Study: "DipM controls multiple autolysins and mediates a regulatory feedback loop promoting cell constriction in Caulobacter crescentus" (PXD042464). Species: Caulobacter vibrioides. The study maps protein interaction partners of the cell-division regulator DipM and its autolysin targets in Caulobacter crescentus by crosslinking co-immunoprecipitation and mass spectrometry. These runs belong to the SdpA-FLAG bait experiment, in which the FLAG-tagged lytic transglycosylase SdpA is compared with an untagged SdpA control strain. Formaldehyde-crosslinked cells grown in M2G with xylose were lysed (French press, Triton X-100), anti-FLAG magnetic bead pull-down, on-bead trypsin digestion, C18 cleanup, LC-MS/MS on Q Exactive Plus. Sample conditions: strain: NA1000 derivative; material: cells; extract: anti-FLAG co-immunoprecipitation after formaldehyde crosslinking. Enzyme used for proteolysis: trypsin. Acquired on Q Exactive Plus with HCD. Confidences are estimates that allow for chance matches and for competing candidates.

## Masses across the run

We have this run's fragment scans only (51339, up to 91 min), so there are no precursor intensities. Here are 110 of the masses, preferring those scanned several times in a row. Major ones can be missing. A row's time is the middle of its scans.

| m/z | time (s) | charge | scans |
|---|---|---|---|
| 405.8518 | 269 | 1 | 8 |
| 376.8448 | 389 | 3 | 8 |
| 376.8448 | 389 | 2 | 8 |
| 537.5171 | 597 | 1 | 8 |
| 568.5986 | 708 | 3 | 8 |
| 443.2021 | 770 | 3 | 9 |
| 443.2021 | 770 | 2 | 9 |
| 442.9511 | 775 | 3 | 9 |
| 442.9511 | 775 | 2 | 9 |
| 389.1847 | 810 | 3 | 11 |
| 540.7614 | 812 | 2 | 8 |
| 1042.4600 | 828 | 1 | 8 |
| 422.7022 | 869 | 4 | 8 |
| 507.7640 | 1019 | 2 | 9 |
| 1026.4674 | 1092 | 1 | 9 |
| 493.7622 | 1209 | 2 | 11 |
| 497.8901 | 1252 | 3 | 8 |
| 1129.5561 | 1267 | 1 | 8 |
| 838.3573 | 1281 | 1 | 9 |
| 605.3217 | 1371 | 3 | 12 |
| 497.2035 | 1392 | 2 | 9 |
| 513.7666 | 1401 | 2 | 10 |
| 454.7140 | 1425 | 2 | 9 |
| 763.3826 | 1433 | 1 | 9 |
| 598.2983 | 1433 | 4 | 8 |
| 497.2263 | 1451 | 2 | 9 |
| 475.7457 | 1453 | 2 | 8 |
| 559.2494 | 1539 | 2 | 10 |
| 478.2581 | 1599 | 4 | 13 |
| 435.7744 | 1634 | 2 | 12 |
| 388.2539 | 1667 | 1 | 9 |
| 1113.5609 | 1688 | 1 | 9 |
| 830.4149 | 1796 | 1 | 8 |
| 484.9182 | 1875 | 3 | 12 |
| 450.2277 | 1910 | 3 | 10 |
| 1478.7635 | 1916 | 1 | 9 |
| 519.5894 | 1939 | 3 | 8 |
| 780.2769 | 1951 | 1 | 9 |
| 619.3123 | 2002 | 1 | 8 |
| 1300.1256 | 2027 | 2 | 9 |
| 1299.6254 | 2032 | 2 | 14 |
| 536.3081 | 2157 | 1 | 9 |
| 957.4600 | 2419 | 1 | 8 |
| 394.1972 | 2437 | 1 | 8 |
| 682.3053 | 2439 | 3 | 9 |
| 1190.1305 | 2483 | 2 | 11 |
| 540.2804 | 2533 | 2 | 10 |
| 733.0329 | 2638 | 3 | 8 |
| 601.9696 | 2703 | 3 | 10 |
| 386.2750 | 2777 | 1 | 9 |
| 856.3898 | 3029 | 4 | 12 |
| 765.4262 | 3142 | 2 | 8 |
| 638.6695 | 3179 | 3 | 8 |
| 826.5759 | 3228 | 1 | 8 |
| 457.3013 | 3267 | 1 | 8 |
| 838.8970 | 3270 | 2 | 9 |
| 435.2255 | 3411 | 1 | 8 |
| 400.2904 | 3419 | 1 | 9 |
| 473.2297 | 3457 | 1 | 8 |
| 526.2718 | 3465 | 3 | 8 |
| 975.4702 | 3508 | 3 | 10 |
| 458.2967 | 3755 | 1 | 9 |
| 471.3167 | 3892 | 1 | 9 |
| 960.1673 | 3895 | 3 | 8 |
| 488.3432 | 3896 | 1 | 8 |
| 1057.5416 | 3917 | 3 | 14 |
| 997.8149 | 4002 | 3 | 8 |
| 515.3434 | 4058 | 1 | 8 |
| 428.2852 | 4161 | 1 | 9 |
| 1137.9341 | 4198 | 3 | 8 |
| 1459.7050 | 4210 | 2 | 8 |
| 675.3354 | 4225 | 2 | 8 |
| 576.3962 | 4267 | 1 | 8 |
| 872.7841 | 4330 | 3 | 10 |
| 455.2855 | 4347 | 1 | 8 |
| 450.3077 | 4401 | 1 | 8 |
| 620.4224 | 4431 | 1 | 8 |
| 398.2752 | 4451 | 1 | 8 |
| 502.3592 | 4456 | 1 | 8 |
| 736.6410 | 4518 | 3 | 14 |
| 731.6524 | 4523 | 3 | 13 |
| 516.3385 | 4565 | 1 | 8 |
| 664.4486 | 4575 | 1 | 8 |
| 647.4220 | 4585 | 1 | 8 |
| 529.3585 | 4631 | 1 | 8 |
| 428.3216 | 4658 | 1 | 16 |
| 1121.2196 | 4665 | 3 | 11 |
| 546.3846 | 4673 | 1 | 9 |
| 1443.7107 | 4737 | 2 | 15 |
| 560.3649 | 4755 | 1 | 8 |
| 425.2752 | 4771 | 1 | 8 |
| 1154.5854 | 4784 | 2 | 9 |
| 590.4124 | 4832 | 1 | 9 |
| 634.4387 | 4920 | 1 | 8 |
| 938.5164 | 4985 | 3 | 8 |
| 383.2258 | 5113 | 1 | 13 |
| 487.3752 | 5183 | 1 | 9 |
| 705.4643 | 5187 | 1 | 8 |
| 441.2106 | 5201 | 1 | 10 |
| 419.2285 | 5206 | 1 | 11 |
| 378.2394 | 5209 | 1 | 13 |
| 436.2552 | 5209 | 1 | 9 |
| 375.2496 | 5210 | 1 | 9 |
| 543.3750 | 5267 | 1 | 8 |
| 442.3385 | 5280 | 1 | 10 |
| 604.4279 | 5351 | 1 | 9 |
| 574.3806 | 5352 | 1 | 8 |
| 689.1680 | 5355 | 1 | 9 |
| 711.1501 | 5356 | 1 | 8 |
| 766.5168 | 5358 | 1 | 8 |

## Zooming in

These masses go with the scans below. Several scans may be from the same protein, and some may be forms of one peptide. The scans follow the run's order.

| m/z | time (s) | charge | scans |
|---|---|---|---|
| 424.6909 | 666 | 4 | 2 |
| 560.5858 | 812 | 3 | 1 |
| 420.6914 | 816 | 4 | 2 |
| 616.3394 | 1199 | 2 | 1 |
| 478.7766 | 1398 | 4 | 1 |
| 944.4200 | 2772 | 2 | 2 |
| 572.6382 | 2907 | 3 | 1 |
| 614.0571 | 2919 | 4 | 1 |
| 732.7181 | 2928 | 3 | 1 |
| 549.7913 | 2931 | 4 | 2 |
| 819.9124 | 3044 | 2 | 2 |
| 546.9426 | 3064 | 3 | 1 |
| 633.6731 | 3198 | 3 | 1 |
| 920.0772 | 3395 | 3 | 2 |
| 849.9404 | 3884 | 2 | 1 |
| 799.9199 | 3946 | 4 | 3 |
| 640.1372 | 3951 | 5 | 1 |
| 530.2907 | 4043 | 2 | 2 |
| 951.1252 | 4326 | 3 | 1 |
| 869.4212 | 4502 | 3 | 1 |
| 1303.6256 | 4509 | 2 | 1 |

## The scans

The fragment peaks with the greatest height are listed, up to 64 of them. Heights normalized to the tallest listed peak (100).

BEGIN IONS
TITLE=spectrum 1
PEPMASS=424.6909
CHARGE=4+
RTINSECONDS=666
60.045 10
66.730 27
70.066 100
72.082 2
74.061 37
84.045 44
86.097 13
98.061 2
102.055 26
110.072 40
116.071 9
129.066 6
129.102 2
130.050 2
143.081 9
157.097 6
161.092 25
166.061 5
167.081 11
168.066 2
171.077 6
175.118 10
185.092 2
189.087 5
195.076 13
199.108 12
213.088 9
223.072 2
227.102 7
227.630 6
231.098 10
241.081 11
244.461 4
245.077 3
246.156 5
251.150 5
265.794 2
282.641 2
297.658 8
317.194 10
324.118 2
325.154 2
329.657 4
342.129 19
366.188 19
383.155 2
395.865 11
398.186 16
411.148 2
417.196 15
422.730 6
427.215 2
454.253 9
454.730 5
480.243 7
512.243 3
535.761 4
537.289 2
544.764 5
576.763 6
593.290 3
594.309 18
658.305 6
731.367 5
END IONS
Peptide call: EETSPEDIHGM(+15.99)HAAR (confident, 99%)
From: Pyruvate, phosphate dikinase (CCNA_01538, A0A0H3C7L8)
Peak assignments: {"60.045": "S immonium", "70.066": "P immonium", "74.061": "T immonium", "84.045": "E-H2O immonium", "86.097": "L/I immonium", "102.055": "a1", "110.072": "H immonium", "143.081": "AA internal", "157.097": "SP-CO internal", "161.092": "TS-CO internal", "167.081": "SP-H2O internal", "171.077": "TS-H2O internal", "175.118": "y1", "185.092": "SP internal", "189.087": "TS internal", "199.108": "PE-CO internal", "227.102": "PE internal", "227.630": "y4^2", "231.098": "a2", "241.081": "b2-H2O", "245.077": "ED internal", "246.156": "y2", "251.150": "IH internal", "265.794": "y7^3", "297.658": "y6-CH4SO^2", "317.194": "y3", "329.657": "y6^2", "342.129": "b3-H2O", "366.188": "y7-CH4SO^2", "398.186": "y7^2", "417.196": "y11^3", "422.730": "y8-CH4SO^2", "454.253": "y4", "454.730": "y8^2", "480.243": "y9-CH4SO^2", "512.243": "y9^2", "537.289": "y5-CH4SO", "544.764": "y10-CH4SO^2", "576.763": "y10^2", "594.309": "y6-CH4SO", "658.305": "y6", "731.367": "y7-CH4SO"}

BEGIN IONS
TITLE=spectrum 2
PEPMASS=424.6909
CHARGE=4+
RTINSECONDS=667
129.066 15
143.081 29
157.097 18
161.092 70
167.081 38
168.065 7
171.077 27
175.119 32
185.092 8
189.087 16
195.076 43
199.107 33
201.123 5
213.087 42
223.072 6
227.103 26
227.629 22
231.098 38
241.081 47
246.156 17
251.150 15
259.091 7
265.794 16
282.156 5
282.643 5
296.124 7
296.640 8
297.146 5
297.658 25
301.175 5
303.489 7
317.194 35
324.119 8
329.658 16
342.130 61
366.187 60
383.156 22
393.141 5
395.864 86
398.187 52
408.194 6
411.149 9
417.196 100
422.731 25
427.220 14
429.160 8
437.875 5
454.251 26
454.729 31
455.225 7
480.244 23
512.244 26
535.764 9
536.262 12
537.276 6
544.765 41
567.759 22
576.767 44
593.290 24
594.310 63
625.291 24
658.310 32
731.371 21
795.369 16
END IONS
Same precursor as scan 1 and at about the same time. Recurring here: scan 1's y6, y6^2, y7^2, y7^3, y8^2, y9^2, y10^2 and y11^3.
Peptide call: EETSPEDIHGM(+15.99)HAAR (confident, 99%)
From: Pyruvate, phosphate dikinase (CCNA_01538, A0A0H3C7L8)
Peak assignments: {"143.081": "AA internal", "157.097": "SP-CO internal", "161.092": "TS-CO internal", "167.081": "SP-H2O internal", "171.077": "TS-H2O internal", "175.119": "y1", "185.092": "SP internal", "189.087": "TS internal", "199.107": "PE-CO internal", "227.103": "PE internal", "227.629": "y4^2", "231.098": "a2", "241.081": "b2-H2O", "246.156": "y2", "251.150": "IH internal", "259.091": "b2", "265.794": "y7^3", "297.658": "y6-CH4SO^2", "303.489": "y8^3", "317.194": "y3", "329.658": "y6^2", "342.130": "b3-H2O", "366.187": "y7-CH4SO^2", "398.187": "y7^2", "417.196": "y11^3", "422.731": "y8-CH4SO^2", "429.160": "b4-H2O", "454.251": "y4", "454.729": "y8^2", "480.244": "y9-CH4SO^2", "512.244": "y9^2", "544.765": "y10-CH4SO^2", "567.759": "y10-H2O^2", "576.767": "y10^2", "593.290": "y11-CH4SO^2", "594.310": "y6-CH4SO", "625.291": "y11^2", "658.310": "y6", "731.371": "y7-CH4SO", "795.369": "y7"}

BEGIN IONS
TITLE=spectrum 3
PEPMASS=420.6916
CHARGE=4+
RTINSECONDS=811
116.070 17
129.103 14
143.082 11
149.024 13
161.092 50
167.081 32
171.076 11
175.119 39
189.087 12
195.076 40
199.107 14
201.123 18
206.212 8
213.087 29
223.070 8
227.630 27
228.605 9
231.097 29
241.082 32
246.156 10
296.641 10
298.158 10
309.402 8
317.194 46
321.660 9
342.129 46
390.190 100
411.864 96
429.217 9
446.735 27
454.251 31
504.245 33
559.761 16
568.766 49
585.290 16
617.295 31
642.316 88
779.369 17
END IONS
Against scan 1, this peptide measures about 16.00 Da lighter. The peaks in common include scan 1's y1, y2, y3, y4 and y4^2. Shifted by that mass, divided by the ion's charge: that scan's y6 to 642.316, y6^2 to 321.660, y7^2 to 390.190, y8^2 to 446.735, y9^2 to 504.245.
Peptide call: EETSPEDIHGMHAAR (confident, 99%)
From: Pyruvate, phosphate dikinase (CCNA_01538, A0A0H3C7L8)
Peak assignments: {"143.082": "AA internal", "161.092": "TS-CO internal", "171.076": "TS-H2O internal", "175.119": "y1", "189.087": "TS internal", "227.630": "y4^2", "231.097": "a2", "241.082": "b2-H2O", "246.156": "y2", "298.158": "y8^3", "317.194": "y3", "321.660": "y6^2", "342.129": "b3-H2O", "390.190": "y7^2", "411.864": "y11^3", "446.735": "y8^2", "454.251": "y4", "504.245": "y9^2", "559.761": "y10-H2O^2", "568.766": "y10^2", "585.290": "y5", "617.295": "y11^2", "642.316": "y6", "779.369": "y7"}

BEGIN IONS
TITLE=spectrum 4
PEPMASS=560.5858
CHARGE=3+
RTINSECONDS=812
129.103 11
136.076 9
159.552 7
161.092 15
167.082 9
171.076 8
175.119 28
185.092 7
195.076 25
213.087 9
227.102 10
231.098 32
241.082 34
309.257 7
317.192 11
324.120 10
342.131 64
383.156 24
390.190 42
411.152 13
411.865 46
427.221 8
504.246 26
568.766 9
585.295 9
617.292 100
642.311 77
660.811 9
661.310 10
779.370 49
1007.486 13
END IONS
The same neutral mass as scan 3, in a different charge state and at about the same time. Recurring here: scan 3's y3, y5, y6, y7, y7^2, y9^2, y10^2 and y11^2.
Peptide call: EETSPEDIHGMHAAR (confident, 99%)
From: Pyruvate, phosphate dikinase (CCNA_01538, A0A0H3C7L8)
Peak assignments: {"167.082": "SP-H2O internal", "175.119": "y1", "185.092": "SP internal", "227.102": "PE internal", "231.098": "a2", "241.082": "b2-H2O", "317.192": "y3", "342.131": "b3-H2O", "390.190": "y7^2", "504.246": "y9^2", "568.766": "y10^2", "585.295": "y5", "617.292": "y11^2", "642.311": "y6", "660.811": "y12^2", "661.310": "y12^2 M+1", "779.370": "y7", "1007.486": "y9"}

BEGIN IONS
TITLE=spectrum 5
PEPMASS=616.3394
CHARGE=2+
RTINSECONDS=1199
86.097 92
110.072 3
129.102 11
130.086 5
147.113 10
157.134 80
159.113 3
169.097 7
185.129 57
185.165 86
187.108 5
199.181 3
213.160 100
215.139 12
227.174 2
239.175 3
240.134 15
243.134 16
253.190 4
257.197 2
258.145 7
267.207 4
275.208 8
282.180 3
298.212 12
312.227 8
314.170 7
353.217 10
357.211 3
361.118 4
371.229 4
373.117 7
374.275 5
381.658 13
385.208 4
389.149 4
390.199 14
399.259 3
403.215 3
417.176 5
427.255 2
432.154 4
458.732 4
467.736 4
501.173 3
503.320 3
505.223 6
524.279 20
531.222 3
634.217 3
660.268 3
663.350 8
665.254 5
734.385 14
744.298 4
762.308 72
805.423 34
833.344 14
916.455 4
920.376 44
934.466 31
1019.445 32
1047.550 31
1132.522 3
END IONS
Peptide call: AILEAAC(+57.02)EVKK (confident, 99%)
From: Pyruvate, phosphate dikinase (CCNA_01538, A0A0H3C7L8)
Peak assignments: {"86.097": "L/I immonium", "129.102": "y1-H2O", "130.086": "y1-NH3", "147.113": "y1", "157.134": "a2", "185.129": "b2", "199.181": "IL-CO internal", "215.139": "LE-CO internal", "227.174": "IL internal", "243.134": "LE internal", "257.197": "y2-H2O", "275.208": "y2", "298.212": "b3", "314.170": "LEA internal", "357.211": "EVK internal", "361.118": "AC(+57.02)E internal", "374.275": "y3", "385.208": "LEAA internal", "389.149": "C(+57.02)EV internal", "403.215": "y7^2", "427.255": "b4", "432.154": "EAAC(+57.02) internal", "458.732": "y8-H2O^2", "467.736": "y8^2", "503.320": "y4", "524.279": "y9^2", "663.350": "y5", "734.385": "y6", "805.423": "y7", "916.455": "y8-H2O", "934.466": "y8", "1047.550": "y9"}
Probable co-eluting peptide: VLVSAPC(+57.02)DGADK, charge 2, m/z 616.30; its peaks: b2 213.160, b3 312.227, y4 390.199, b4 399.259, y5 505.223, y6 665.254, y7 762.308, y8 833.344, y9 920.376, y10 1019.445

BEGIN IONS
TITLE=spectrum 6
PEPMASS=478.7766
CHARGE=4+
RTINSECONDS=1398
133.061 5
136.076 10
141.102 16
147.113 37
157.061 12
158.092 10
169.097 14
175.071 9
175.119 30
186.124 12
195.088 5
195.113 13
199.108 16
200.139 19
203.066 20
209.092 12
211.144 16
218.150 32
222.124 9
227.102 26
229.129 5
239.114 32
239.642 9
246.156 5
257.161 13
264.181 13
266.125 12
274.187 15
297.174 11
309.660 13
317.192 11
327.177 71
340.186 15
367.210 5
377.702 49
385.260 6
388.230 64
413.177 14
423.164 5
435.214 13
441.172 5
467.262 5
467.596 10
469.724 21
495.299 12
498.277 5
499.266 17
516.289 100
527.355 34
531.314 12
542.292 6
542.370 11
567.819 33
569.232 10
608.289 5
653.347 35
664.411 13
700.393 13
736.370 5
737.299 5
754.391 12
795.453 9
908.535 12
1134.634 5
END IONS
Peptide call: KAGKQPPAPEIMHPLVAK (confident, 99%)
From: Pyruvate, phosphate dikinase (CCNA_01538, A0A0H3C7L8)
Peak assignments: {"147.113": "y1", "200.139": "b2", "218.150": "y2", "257.161": "b3", "264.181": "y5^2", "297.174": "b6-NH3^2", "340.186": "PEI internal", "467.262": "y13^3", "495.299": "b5-H2O", "527.355": "y5", "567.819": "y10^2", "608.289": "PEIMH internal", "664.411": "y6", "700.393": "y13^2", "795.453": "y7", "908.535": "y8", "1134.634": "y10"}

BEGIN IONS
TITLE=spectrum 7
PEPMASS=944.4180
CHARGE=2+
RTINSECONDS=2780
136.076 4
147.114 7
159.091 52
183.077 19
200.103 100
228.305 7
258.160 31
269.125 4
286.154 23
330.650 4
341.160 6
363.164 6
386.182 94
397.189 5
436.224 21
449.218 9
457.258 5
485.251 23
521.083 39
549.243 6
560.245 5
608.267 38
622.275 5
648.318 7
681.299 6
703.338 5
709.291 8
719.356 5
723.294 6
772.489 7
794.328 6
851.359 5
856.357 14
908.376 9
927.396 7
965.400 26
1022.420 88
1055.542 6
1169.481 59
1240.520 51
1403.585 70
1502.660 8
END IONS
Peptide call: AQWVYAFGGGGADGDASMK (confident, 99%)
From: Pyruvate, phosphate dikinase (CCNA_01538, A0A0H3C7L8)
Peak assignments: {"136.076": "Y immonium", "147.114": "y1", "159.091": "W immonium", "183.077": "b2-NH3", "200.103": "b2", "258.160": "WV-CO internal", "286.154": "WV internal", "386.182": "b3", "436.224": "y4", "449.218": "WVY internal", "457.258": "a4", "485.251": "b4", "608.267": "y6", "648.318": "b5", "719.356": "b6", "723.294": "y7", "794.328": "y8", "851.359": "y9", "908.376": "y10", "965.400": "y11", "1022.420": "y12", "1169.481": "y13", "1240.520": "y14", "1403.585": "y15", "1502.660": "y16"}

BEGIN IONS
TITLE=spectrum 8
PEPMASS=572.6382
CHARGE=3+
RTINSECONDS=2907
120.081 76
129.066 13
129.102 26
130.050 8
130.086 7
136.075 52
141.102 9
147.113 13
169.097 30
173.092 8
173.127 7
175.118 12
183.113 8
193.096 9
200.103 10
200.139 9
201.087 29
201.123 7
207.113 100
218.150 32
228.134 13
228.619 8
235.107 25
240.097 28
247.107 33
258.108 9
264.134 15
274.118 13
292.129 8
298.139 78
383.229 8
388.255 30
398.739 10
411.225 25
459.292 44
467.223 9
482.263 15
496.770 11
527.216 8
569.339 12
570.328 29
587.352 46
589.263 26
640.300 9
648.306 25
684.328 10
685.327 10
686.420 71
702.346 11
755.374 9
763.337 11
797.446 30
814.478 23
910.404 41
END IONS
Peptide call: QYPAELAEQVQAGLAK (confident, 99%)
From: Pyruvate, phosphate dikinase (CCNA_01538, A0A0H3C7L8)
Peak assignments: {"129.102": "y1-H2O", "130.086": "y1-NH3", "136.075": "Y immonium", "147.113": "y1", "200.139": "y2-H2O", "201.123": "y2-NH3", "218.150": "y2", "264.134": "a2", "274.118": "b2-H2O", "292.129": "b2", "298.139": "PAE internal", "388.255": "y4", "411.225": "PAEL internal", "459.292": "y5", "482.263": "PAELA internal", "570.328": "y6-NH3", "587.352": "y6", "589.263": "b5", "684.328": "b6-H2O", "686.420": "y7", "702.346": "b6", "755.374": "b7-H2O", "797.446": "y8-NH3", "814.478": "y8"}

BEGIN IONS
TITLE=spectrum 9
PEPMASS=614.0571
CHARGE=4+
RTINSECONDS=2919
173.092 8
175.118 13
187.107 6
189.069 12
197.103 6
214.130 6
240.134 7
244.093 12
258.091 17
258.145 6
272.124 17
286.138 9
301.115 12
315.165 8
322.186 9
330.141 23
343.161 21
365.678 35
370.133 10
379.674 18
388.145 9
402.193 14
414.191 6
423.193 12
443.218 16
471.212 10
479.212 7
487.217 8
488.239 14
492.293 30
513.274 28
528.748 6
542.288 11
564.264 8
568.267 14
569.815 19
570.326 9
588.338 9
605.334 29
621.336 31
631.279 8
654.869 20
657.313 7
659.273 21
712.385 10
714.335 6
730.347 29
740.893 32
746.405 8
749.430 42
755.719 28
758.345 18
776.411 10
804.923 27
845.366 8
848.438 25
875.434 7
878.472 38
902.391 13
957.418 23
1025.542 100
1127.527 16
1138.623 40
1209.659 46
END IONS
Peptide call: GMGRPC(+57.02)VSGAGDVAIFEKEGLFR (confident, 99%)
From: Pyruvate, phosphate dikinase (CCNA_01538, A0A0H3C7L8)
Peak assignments: {"175.118": "y1", "187.107": "VS internal", "189.069": "b2", "214.130": "GR internal", "240.134": "EK-H2O internal", "244.093": "AGD internal", "258.091": "PC(+57.02) internal", "258.145": "EK internal", "272.124": "GDV internal", "286.138": "DVA internal", "301.115": "GAGD internal", "315.165": "KEG internal", "322.186": "y2", "330.141": "b6^2", "343.161": "AGDV internal", "379.674": "b7^2", "402.193": "b4", "414.191": "RPC(+57.02) internal", "423.193": "b8^2", "471.212": "GRPC(+57.02) internal", "487.217": "b10^2", "492.293": "y4", "513.274": "y8^2", "569.815": "y9^2", "605.334": "y10^2", "621.336": "y5", "631.279": "a6", "654.869": "y11^2", "659.273": "b6", "712.385": "y12^2", "730.347": "a7", "740.893": "y13^2", "749.430": "y6", "755.719": "y21^3", "758.345": "b7", "776.411": "y14^2", "804.923": "y15^2", "848.438": "y16^2", "878.472": "y7", "902.391": "b9", "1025.542": "y8", "1138.623": "y9", "1209.659": "y10"}

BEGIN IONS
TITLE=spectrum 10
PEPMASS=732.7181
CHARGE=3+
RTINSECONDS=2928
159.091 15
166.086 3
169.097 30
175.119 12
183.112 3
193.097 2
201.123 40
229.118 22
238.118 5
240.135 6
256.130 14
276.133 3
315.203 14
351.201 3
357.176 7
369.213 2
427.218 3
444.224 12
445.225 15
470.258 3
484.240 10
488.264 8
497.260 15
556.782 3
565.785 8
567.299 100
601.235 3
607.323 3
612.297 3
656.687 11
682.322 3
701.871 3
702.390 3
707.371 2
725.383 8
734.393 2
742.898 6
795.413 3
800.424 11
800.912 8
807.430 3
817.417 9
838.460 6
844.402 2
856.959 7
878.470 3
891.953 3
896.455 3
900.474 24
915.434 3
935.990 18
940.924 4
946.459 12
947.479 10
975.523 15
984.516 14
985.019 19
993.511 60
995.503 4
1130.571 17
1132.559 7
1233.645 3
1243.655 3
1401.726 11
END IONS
Peptide call: VEPASLDQLLHPTIDPSAHR (confident, 99%)
From: Pyruvate, phosphate dikinase (CCNA_01538, A0A0H3C7L8)
Peak assignments: {"169.097": "PA internal", "175.119": "y1", "201.123": "a2", "229.118": "b2", "238.118": "PAS-H2O internal", "256.130": "PAS internal", "357.176": "LDQ internal", "369.213": "PASL internal", "427.218": "PTID internal", "470.258": "LDQL internal", "484.240": "b5", "497.260": "y9^2", "556.782": "y10-H2O^2", "565.785": "y10^2", "567.299": "y5", "612.297": "PASLDQ internal", "682.322": "y6", "734.393": "y13-NH3^2", "742.898": "y13^2", "795.413": "y7", "800.424": "y14^2", "856.959": "y15^2", "891.953": "y16-NH3^2", "896.455": "y8", "900.474": "y16^2", "935.990": "y17^2", "975.523": "y18-H2O^2", "984.516": "y18^2", "985.019": "y18^2 M+1", "993.511": "y9", "1130.571": "y10", "1243.655": "y11", "1401.726": "b13"}
Probable co-eluting peptide: RVVEAFDEWFAGYHGDPAK, charge 3, m/z 732.02; its peaks: y3 315.203, b6 702.390, b7 817.417, y9 915.434, b8 946.459

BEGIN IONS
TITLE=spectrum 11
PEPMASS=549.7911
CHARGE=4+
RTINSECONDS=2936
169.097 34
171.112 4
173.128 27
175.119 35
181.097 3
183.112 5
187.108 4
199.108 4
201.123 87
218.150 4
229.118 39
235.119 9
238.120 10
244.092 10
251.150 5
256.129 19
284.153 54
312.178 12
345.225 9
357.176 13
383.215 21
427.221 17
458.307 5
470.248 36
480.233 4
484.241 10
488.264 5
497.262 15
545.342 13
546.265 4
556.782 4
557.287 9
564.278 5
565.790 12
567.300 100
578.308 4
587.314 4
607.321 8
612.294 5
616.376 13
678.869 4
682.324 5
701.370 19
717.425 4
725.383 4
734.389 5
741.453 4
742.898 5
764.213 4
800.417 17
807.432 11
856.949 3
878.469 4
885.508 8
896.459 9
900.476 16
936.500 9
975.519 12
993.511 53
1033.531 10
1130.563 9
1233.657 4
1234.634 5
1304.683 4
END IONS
Same neutral mass as scan 10, at another charge and at about the same time. Shared peaks include scan 10's y9, y9^2, y10, y10^2, y13^2, y14^2, y15^2 and y16^2.
Peptide call: VEPASLDQLLHPTIDPSAHR (confident, 99%)
From: Pyruvate, phosphate dikinase (CCNA_01538, A0A0H3C7L8)
Peak assignments: {"169.097": "PA internal", "171.112": "PT-CO internal", "175.119": "y1", "181.097": "PT-H2O internal", "199.108": "PT internal", "201.123": "a2", "229.118": "b2", "235.119": "HP internal", "238.120": "PAS-H2O internal", "244.092": "DQ internal", "251.150": "LH internal", "256.129": "PAS internal", "284.153": "y5^2", "312.178": "y2", "357.176": "LDQ internal", "383.215": "y3", "427.221": "PTID internal", "470.248": "y4", "484.241": "b5", "497.262": "y9^2", "556.782": "y10-H2O^2", "565.790": "y10^2", "567.300": "y5", "612.294": "PASLDQ internal", "678.869": "y12^2", "682.324": "y6", "701.370": "b13^2", "734.389": "y13-NH3^2", "742.898": "y13^2", "800.417": "y14^2", "856.949": "y15^2", "896.459": "y8", "900.476": "y16^2", "993.511": "y9", "1130.563": "y10"}

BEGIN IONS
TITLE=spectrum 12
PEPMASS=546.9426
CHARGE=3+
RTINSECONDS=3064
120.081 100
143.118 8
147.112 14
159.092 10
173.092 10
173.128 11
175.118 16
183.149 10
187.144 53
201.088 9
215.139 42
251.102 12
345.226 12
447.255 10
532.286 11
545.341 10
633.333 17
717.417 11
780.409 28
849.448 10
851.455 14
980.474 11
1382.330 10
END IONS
Peptide call: TLSGQTAEAFWNSVK (confident, 99%)
From: Methionine synthase (CCNA_02222, A0A0H3CBH9)
Peak assignments: {"120.081": "F immonium", "147.112": "y1", "159.092": "W immonium", "173.092": "TA internal", "187.144": "a2", "201.088": "AE internal", "215.139": "b2", "447.255": "y4", "633.333": "y5", "780.409": "y6", "851.455": "y7", "980.474": "y8"}

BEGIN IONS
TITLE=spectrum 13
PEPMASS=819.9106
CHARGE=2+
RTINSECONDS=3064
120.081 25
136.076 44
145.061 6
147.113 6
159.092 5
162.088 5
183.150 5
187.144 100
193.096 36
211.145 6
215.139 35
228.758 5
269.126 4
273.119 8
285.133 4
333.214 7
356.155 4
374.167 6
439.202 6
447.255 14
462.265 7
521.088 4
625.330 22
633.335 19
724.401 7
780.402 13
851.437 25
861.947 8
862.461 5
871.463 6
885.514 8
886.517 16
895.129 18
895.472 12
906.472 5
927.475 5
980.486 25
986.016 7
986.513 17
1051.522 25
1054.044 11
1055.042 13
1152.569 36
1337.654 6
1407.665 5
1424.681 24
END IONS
The same neutral mass as scan 12, in a different charge state and at about the same time. Recurring here: scan 12's b2, y1, y4, y5, y6, y7 and y8.
Peptide call: TLSGQTAEAFWNSVK (confident, 99%)
From: Methionine synthase (CCNA_02222, A0A0H3CBH9)
Peak assignments: {"120.081": "F immonium", "145.061": "SG internal", "147.113": "y1", "159.092": "W immonium", "187.144": "a2", "215.139": "b2", "273.119": "SGQ internal", "333.214": "y3", "374.167": "SGQT internal", "447.255": "y4", "633.335": "y5", "780.402": "y6", "851.437": "y7", "980.486": "y8", "1051.522": "y9", "1152.569": "y10", "1337.654": "y12", "1407.665": "y13-NH3", "1424.681": "y13"}

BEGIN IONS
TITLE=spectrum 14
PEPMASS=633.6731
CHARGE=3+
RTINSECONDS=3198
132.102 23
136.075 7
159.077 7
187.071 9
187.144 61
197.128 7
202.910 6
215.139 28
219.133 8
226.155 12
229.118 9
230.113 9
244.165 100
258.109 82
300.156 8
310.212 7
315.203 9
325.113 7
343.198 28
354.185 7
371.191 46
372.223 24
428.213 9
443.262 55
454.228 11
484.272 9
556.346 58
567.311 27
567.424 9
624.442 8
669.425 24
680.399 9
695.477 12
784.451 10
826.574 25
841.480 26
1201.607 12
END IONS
Peptide call: AGEIITIDGSTGDILAGAPK (confident, 99%)
From: Pyruvate, phosphate dikinase (CCNA_01538, A0A0H3C7L8)
Peak assignments: {"159.077": "TG internal", "187.071": "GE internal", "187.144": "IT-CO internal", "197.128": "IT-H2O internal", "215.139": "IT internal", "226.155": "y2-H2O", "229.118": "ID internal", "230.113": "a3", "244.165": "y2", "258.109": "b3", "300.156": "GEI internal", "315.203": "y3", "343.198": "a4", "371.191": "b4", "372.223": "y4", "443.262": "y5", "484.272": "b5", "556.346": "y6", "567.311": "b6-H2O", "669.425": "y7", "680.399": "b7-H2O", "784.451": "y8", "841.480": "y9", "1201.607": "y13"}

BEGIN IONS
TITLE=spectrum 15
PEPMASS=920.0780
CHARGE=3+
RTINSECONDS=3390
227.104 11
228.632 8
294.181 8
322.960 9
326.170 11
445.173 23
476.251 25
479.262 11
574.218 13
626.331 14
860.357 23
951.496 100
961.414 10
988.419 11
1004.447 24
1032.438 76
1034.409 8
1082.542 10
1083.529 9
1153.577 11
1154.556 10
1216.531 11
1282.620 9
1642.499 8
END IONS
Peptide call: AAREEMGDTAPSMEEAMPEVFGQFK (fairly confident, 90%)
From: Pyruvate, phosphate dikinase (CCNA_01538, A0A0H3C7L8)
Peak assignments: {"227.104": "PE internal", "294.181": "y2", "326.170": "PEV internal", "445.173": "PSME internal", "476.251": "y8^2", "479.262": "y4", "574.218": "PSMEE internal", "626.331": "y5", "860.357": "b8", "951.496": "y8", "961.414": "b9", "1004.447": "a10", "1032.438": "b10", "1082.542": "y9", "1153.577": "y10", "1216.531": "b12", "1282.620": "y11"}

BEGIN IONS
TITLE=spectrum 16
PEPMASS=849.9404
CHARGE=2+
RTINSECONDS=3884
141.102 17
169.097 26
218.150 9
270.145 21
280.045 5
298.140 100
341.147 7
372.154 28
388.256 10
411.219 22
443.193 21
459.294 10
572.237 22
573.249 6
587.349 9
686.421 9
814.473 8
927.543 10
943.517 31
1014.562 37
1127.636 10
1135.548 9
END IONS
Against scan 8, this peptide measures about 17.03 Da lighter. The peaks in common include scan 8's y2, y4, y5, y6, y7 and y8. Moved by the same mass: that scan's b5 to 572.237.
Peptide call: (-17.03)-QYPAELAEQVQAGLAK (confident, 99%)
From: Pyruvate, phosphate dikinase (CCNA_01538, A0A0H3C7L8)
Peak assignments: {"141.102": "PA-CO internal", "169.097": "PA internal", "218.150": "y2", "298.140": "PAE internal", "372.154": "b3", "388.256": "y4", "443.193": "b4", "459.294": "y5", "572.237": "b5", "587.349": "y6", "686.421": "y7", "814.473": "y8", "943.517": "y9", "1014.562": "y10", "1127.636": "y11"}

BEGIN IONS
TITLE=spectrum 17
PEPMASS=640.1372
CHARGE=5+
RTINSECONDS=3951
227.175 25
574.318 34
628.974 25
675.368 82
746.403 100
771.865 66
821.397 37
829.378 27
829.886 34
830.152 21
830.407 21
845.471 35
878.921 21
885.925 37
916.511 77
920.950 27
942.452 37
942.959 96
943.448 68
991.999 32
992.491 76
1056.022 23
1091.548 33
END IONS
Peptide call: LLDPPLHEFLPHTEEDVQAVAVATGLDAAK (fairly confident, 90%)
From: Pyruvate, phosphate dikinase (CCNA_01538, A0A0H3C7L8)
Peak assignments: {"227.175": "b2", "574.318": "y6", "675.368": "y7", "746.403": "y8", "845.471": "y9", "916.511": "y10", "942.452": "b16^2", "991.999": "b17^2", "1056.022": "b18^2", "1091.548": "b19^2"}

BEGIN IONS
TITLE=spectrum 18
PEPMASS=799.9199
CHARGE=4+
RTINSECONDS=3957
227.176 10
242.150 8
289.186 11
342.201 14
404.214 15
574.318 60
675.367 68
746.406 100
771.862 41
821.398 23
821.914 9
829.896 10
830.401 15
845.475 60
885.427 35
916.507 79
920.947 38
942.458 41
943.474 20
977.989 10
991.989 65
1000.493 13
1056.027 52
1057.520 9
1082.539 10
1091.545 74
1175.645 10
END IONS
The same neutral mass as scan 17, at another charge and at about the same time. Shared peaks include that scan's b17^2, b18^2, b19^2, y6, y7, y8, y9 and y10.
Peptide call: LLDPPLHEFLPHTEEDVQAVAVATGLDAAK (fairly confident, 90%)
From: Pyruvate, phosphate dikinase (CCNA_01538, A0A0H3C7L8)
Peak assignments: {"227.176": "b2", "242.150": "AVA internal", "289.186": "y3", "342.201": "b3", "404.214": "y4", "574.318": "y6", "675.367": "y7", "746.406": "y8", "845.475": "y9", "916.507": "y10", "942.458": "b16^2", "991.989": "b17^2", "1056.027": "b18^2", "1082.539": "b19-H2O^2", "1091.545": "b19^2", "1175.645": "b10"}

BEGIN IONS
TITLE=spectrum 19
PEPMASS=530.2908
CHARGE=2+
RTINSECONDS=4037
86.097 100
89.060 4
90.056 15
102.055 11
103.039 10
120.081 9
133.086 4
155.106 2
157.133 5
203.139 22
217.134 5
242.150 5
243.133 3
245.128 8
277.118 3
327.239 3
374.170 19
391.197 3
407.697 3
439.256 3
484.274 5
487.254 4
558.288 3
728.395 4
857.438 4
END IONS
Peptide call: LAGLEPFELA (confident, 99%)
From: Methionine synthase (CCNA_02222, A0A0H3CBH9)
Peak assignments: {"86.097": "L/I immonium", "90.056": "y1", "102.055": "E immonium", "120.081": "F immonium", "157.133": "a2", "203.139": "y2", "217.134": "PF-CO internal", "242.150": "b3", "243.133": "LE internal", "245.128": "PF internal", "277.118": "FE internal", "374.170": "EPF internal", "484.274": "b5", "487.254": "LEPF internal", "558.288": "y5-H2O", "728.395": "b7", "857.438": "b8"}

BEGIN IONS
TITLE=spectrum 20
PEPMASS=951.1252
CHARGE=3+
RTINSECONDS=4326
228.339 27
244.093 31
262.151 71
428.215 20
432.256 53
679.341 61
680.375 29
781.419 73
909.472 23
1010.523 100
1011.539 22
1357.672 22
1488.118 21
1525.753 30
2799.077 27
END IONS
Peptide call: AGDLAANAEFFSFGTNDLTQTTFGISR (fairly confident, 90%)
From: Pyruvate, phosphate dikinase (CCNA_01538, A0A0H3C7L8)
Peak assignments: {"244.093": "b3", "262.151": "y2", "428.215": "b5", "432.256": "y4", "680.375": "y6", "781.419": "y7", "909.472": "y8", "1010.523": "y9"}

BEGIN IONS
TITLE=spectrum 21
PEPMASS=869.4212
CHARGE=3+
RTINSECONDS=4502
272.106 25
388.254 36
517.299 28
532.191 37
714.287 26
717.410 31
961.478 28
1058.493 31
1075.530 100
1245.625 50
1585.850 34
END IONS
Peptide call: ASMPGMMDTVLNLGLNDETVEGLAK (fairly confident, 90%)
From: Pyruvate, phosphate dikinase (CCNA_01538, A0A0H3C7L8)
Peak assignments: {"272.106": "b3-H2O", "388.254": "y4", "517.299": "y5", "532.191": "PGMMD internal", "717.410": "y7", "961.478": "y9", "1058.493": "y10-NH3", "1075.530": "y10", "1245.625": "y12", "1585.850": "y15"}

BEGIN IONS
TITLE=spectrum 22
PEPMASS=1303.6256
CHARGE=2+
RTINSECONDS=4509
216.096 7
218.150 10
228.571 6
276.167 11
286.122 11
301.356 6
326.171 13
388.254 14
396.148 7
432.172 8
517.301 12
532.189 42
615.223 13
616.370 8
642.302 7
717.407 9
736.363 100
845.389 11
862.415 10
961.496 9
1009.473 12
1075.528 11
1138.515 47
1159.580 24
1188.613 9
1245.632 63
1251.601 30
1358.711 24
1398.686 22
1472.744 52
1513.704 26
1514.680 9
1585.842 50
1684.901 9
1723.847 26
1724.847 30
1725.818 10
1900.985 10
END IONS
Same neutral mass as scan 21, in a different charge state and at about the same time. Recurring here: that scan's y4, y5, y7, y9, y10, y12 and y15.
Peptide call: ASMPGMMDTVLNLGLNDETVEGLAK (confident, 99%)
From: Pyruvate, phosphate dikinase (CCNA_01538, A0A0H3C7L8)
Peak assignments: {"218.150": "y2", "286.122": "MPG internal", "388.254": "y4", "517.301": "y5", "532.189": "PGMMD internal", "616.370": "y6", "717.407": "y7", "961.496": "y9", "1075.528": "y10", "1188.613": "y11", "1245.632": "y12", "1358.711": "y13", "1472.744": "y14", "1513.704": "b15-H2O", "1514.680": "b15-NH3", "1585.842": "y15", "1684.901": "y16", "1900.985": "y18"}

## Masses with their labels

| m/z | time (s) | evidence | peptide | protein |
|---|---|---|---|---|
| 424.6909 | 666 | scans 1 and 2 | EETSPEDIHGM(+15.99)HAAR | Pyruvate, phosphate dikinase (A0A0H3C7L8) |
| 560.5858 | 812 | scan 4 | EETSPEDIHGMHAAR | Pyruvate, phosphate dikinase (A0A0H3C7L8) |
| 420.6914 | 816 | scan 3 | EETSPEDIHGMHAAR | Pyruvate, phosphate dikinase (A0A0H3C7L8) |
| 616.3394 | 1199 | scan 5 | AILEAAC(+57.02)EVKK | Pyruvate, phosphate dikinase (A0A0H3C7L8) |
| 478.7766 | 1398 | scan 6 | KAGKQPPAPEIMHPLVAK | Pyruvate, phosphate dikinase (A0A0H3C7L8) |
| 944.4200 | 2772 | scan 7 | AQWVYAFGGGGADGDASMK | Pyruvate, phosphate dikinase (A0A0H3C7L8) |
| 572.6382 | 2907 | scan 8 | QYPAELAEQVQAGLAK | Pyruvate, phosphate dikinase (A0A0H3C7L8) |
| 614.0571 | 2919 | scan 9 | GMGRPC(+57.02)VSGAGDVAIFEKEGLFR | Pyruvate, phosphate dikinase (A0A0H3C7L8) |
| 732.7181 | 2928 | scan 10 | VEPASLDQLLHPTIDPSAHR | Pyruvate, phosphate dikinase (A0A0H3C7L8) |
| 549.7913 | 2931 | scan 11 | VEPASLDQLLHPTIDPSAHR | Pyruvate, phosphate dikinase (A0A0H3C7L8) |
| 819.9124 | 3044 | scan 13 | TLSGQTAEAFWNSVK | Methionine synthase (A0A0H3CBH9) |
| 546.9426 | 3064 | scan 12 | TLSGQTAEAFWNSVK | Methionine synthase (A0A0H3CBH9) |
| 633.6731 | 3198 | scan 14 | AGEIITIDGSTGDILAGAPK | Pyruvate, phosphate dikinase (A0A0H3C7L8) |
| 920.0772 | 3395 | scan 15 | AAREEMGDTAPSMEEAMPEVFGQFK | Pyruvate, phosphate dikinase (A0A0H3C7L8) |
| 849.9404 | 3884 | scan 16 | (-17.03)-QYPAELAEQVQAGLAK | Pyruvate, phosphate dikinase (A0A0H3C7L8) |
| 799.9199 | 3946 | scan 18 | LLDPPLHEFLPHTEEDVQAVAVATGLDAAK | Pyruvate, phosphate dikinase (A0A0H3C7L8) |
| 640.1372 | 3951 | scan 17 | LLDPPLHEFLPHTEEDVQAVAVATGLDAAK | Pyruvate, phosphate dikinase (A0A0H3C7L8) |
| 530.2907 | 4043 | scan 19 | LAGLEPFELA | Methionine synthase (A0A0H3CBH9) |
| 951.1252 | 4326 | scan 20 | AGDLAANAEFFSFGTNDLTQTTFGISR | Pyruvate, phosphate dikinase (A0A0H3C7L8) |
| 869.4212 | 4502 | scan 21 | ASMPGMMDTVLNLGLNDETVEGLAK | Pyruvate, phosphate dikinase (A0A0H3C7L8) |
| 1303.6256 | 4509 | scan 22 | ASMPGMMDTVLNLGLNDETVEGLAK | Pyruvate, phosphate dikinase (A0A0H3C7L8) |

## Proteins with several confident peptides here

- Scans 1, 2, 3, 4, 5, 6, 7, 8, 9, 10, 11, 14, 15, 16, 17, 18, 20, 21 and 22: 12 peptides of Pyruvate, phosphate dikinase (CCNA_01538, A0A0H3C7L8). These scans cover residues 9-27, 67-82, 108-132, 304-328, 390-409, 449-463, 482-504, 512-531, 638-667, 703-730 and 773-799 of its 896 residues.
- Scans 12, 13 and 19: 2 peptides of Methionine synthase (CCNA_02222, A0A0H3CBH9). These scans cover residues 229-243 and 349-358 of its 358 residues.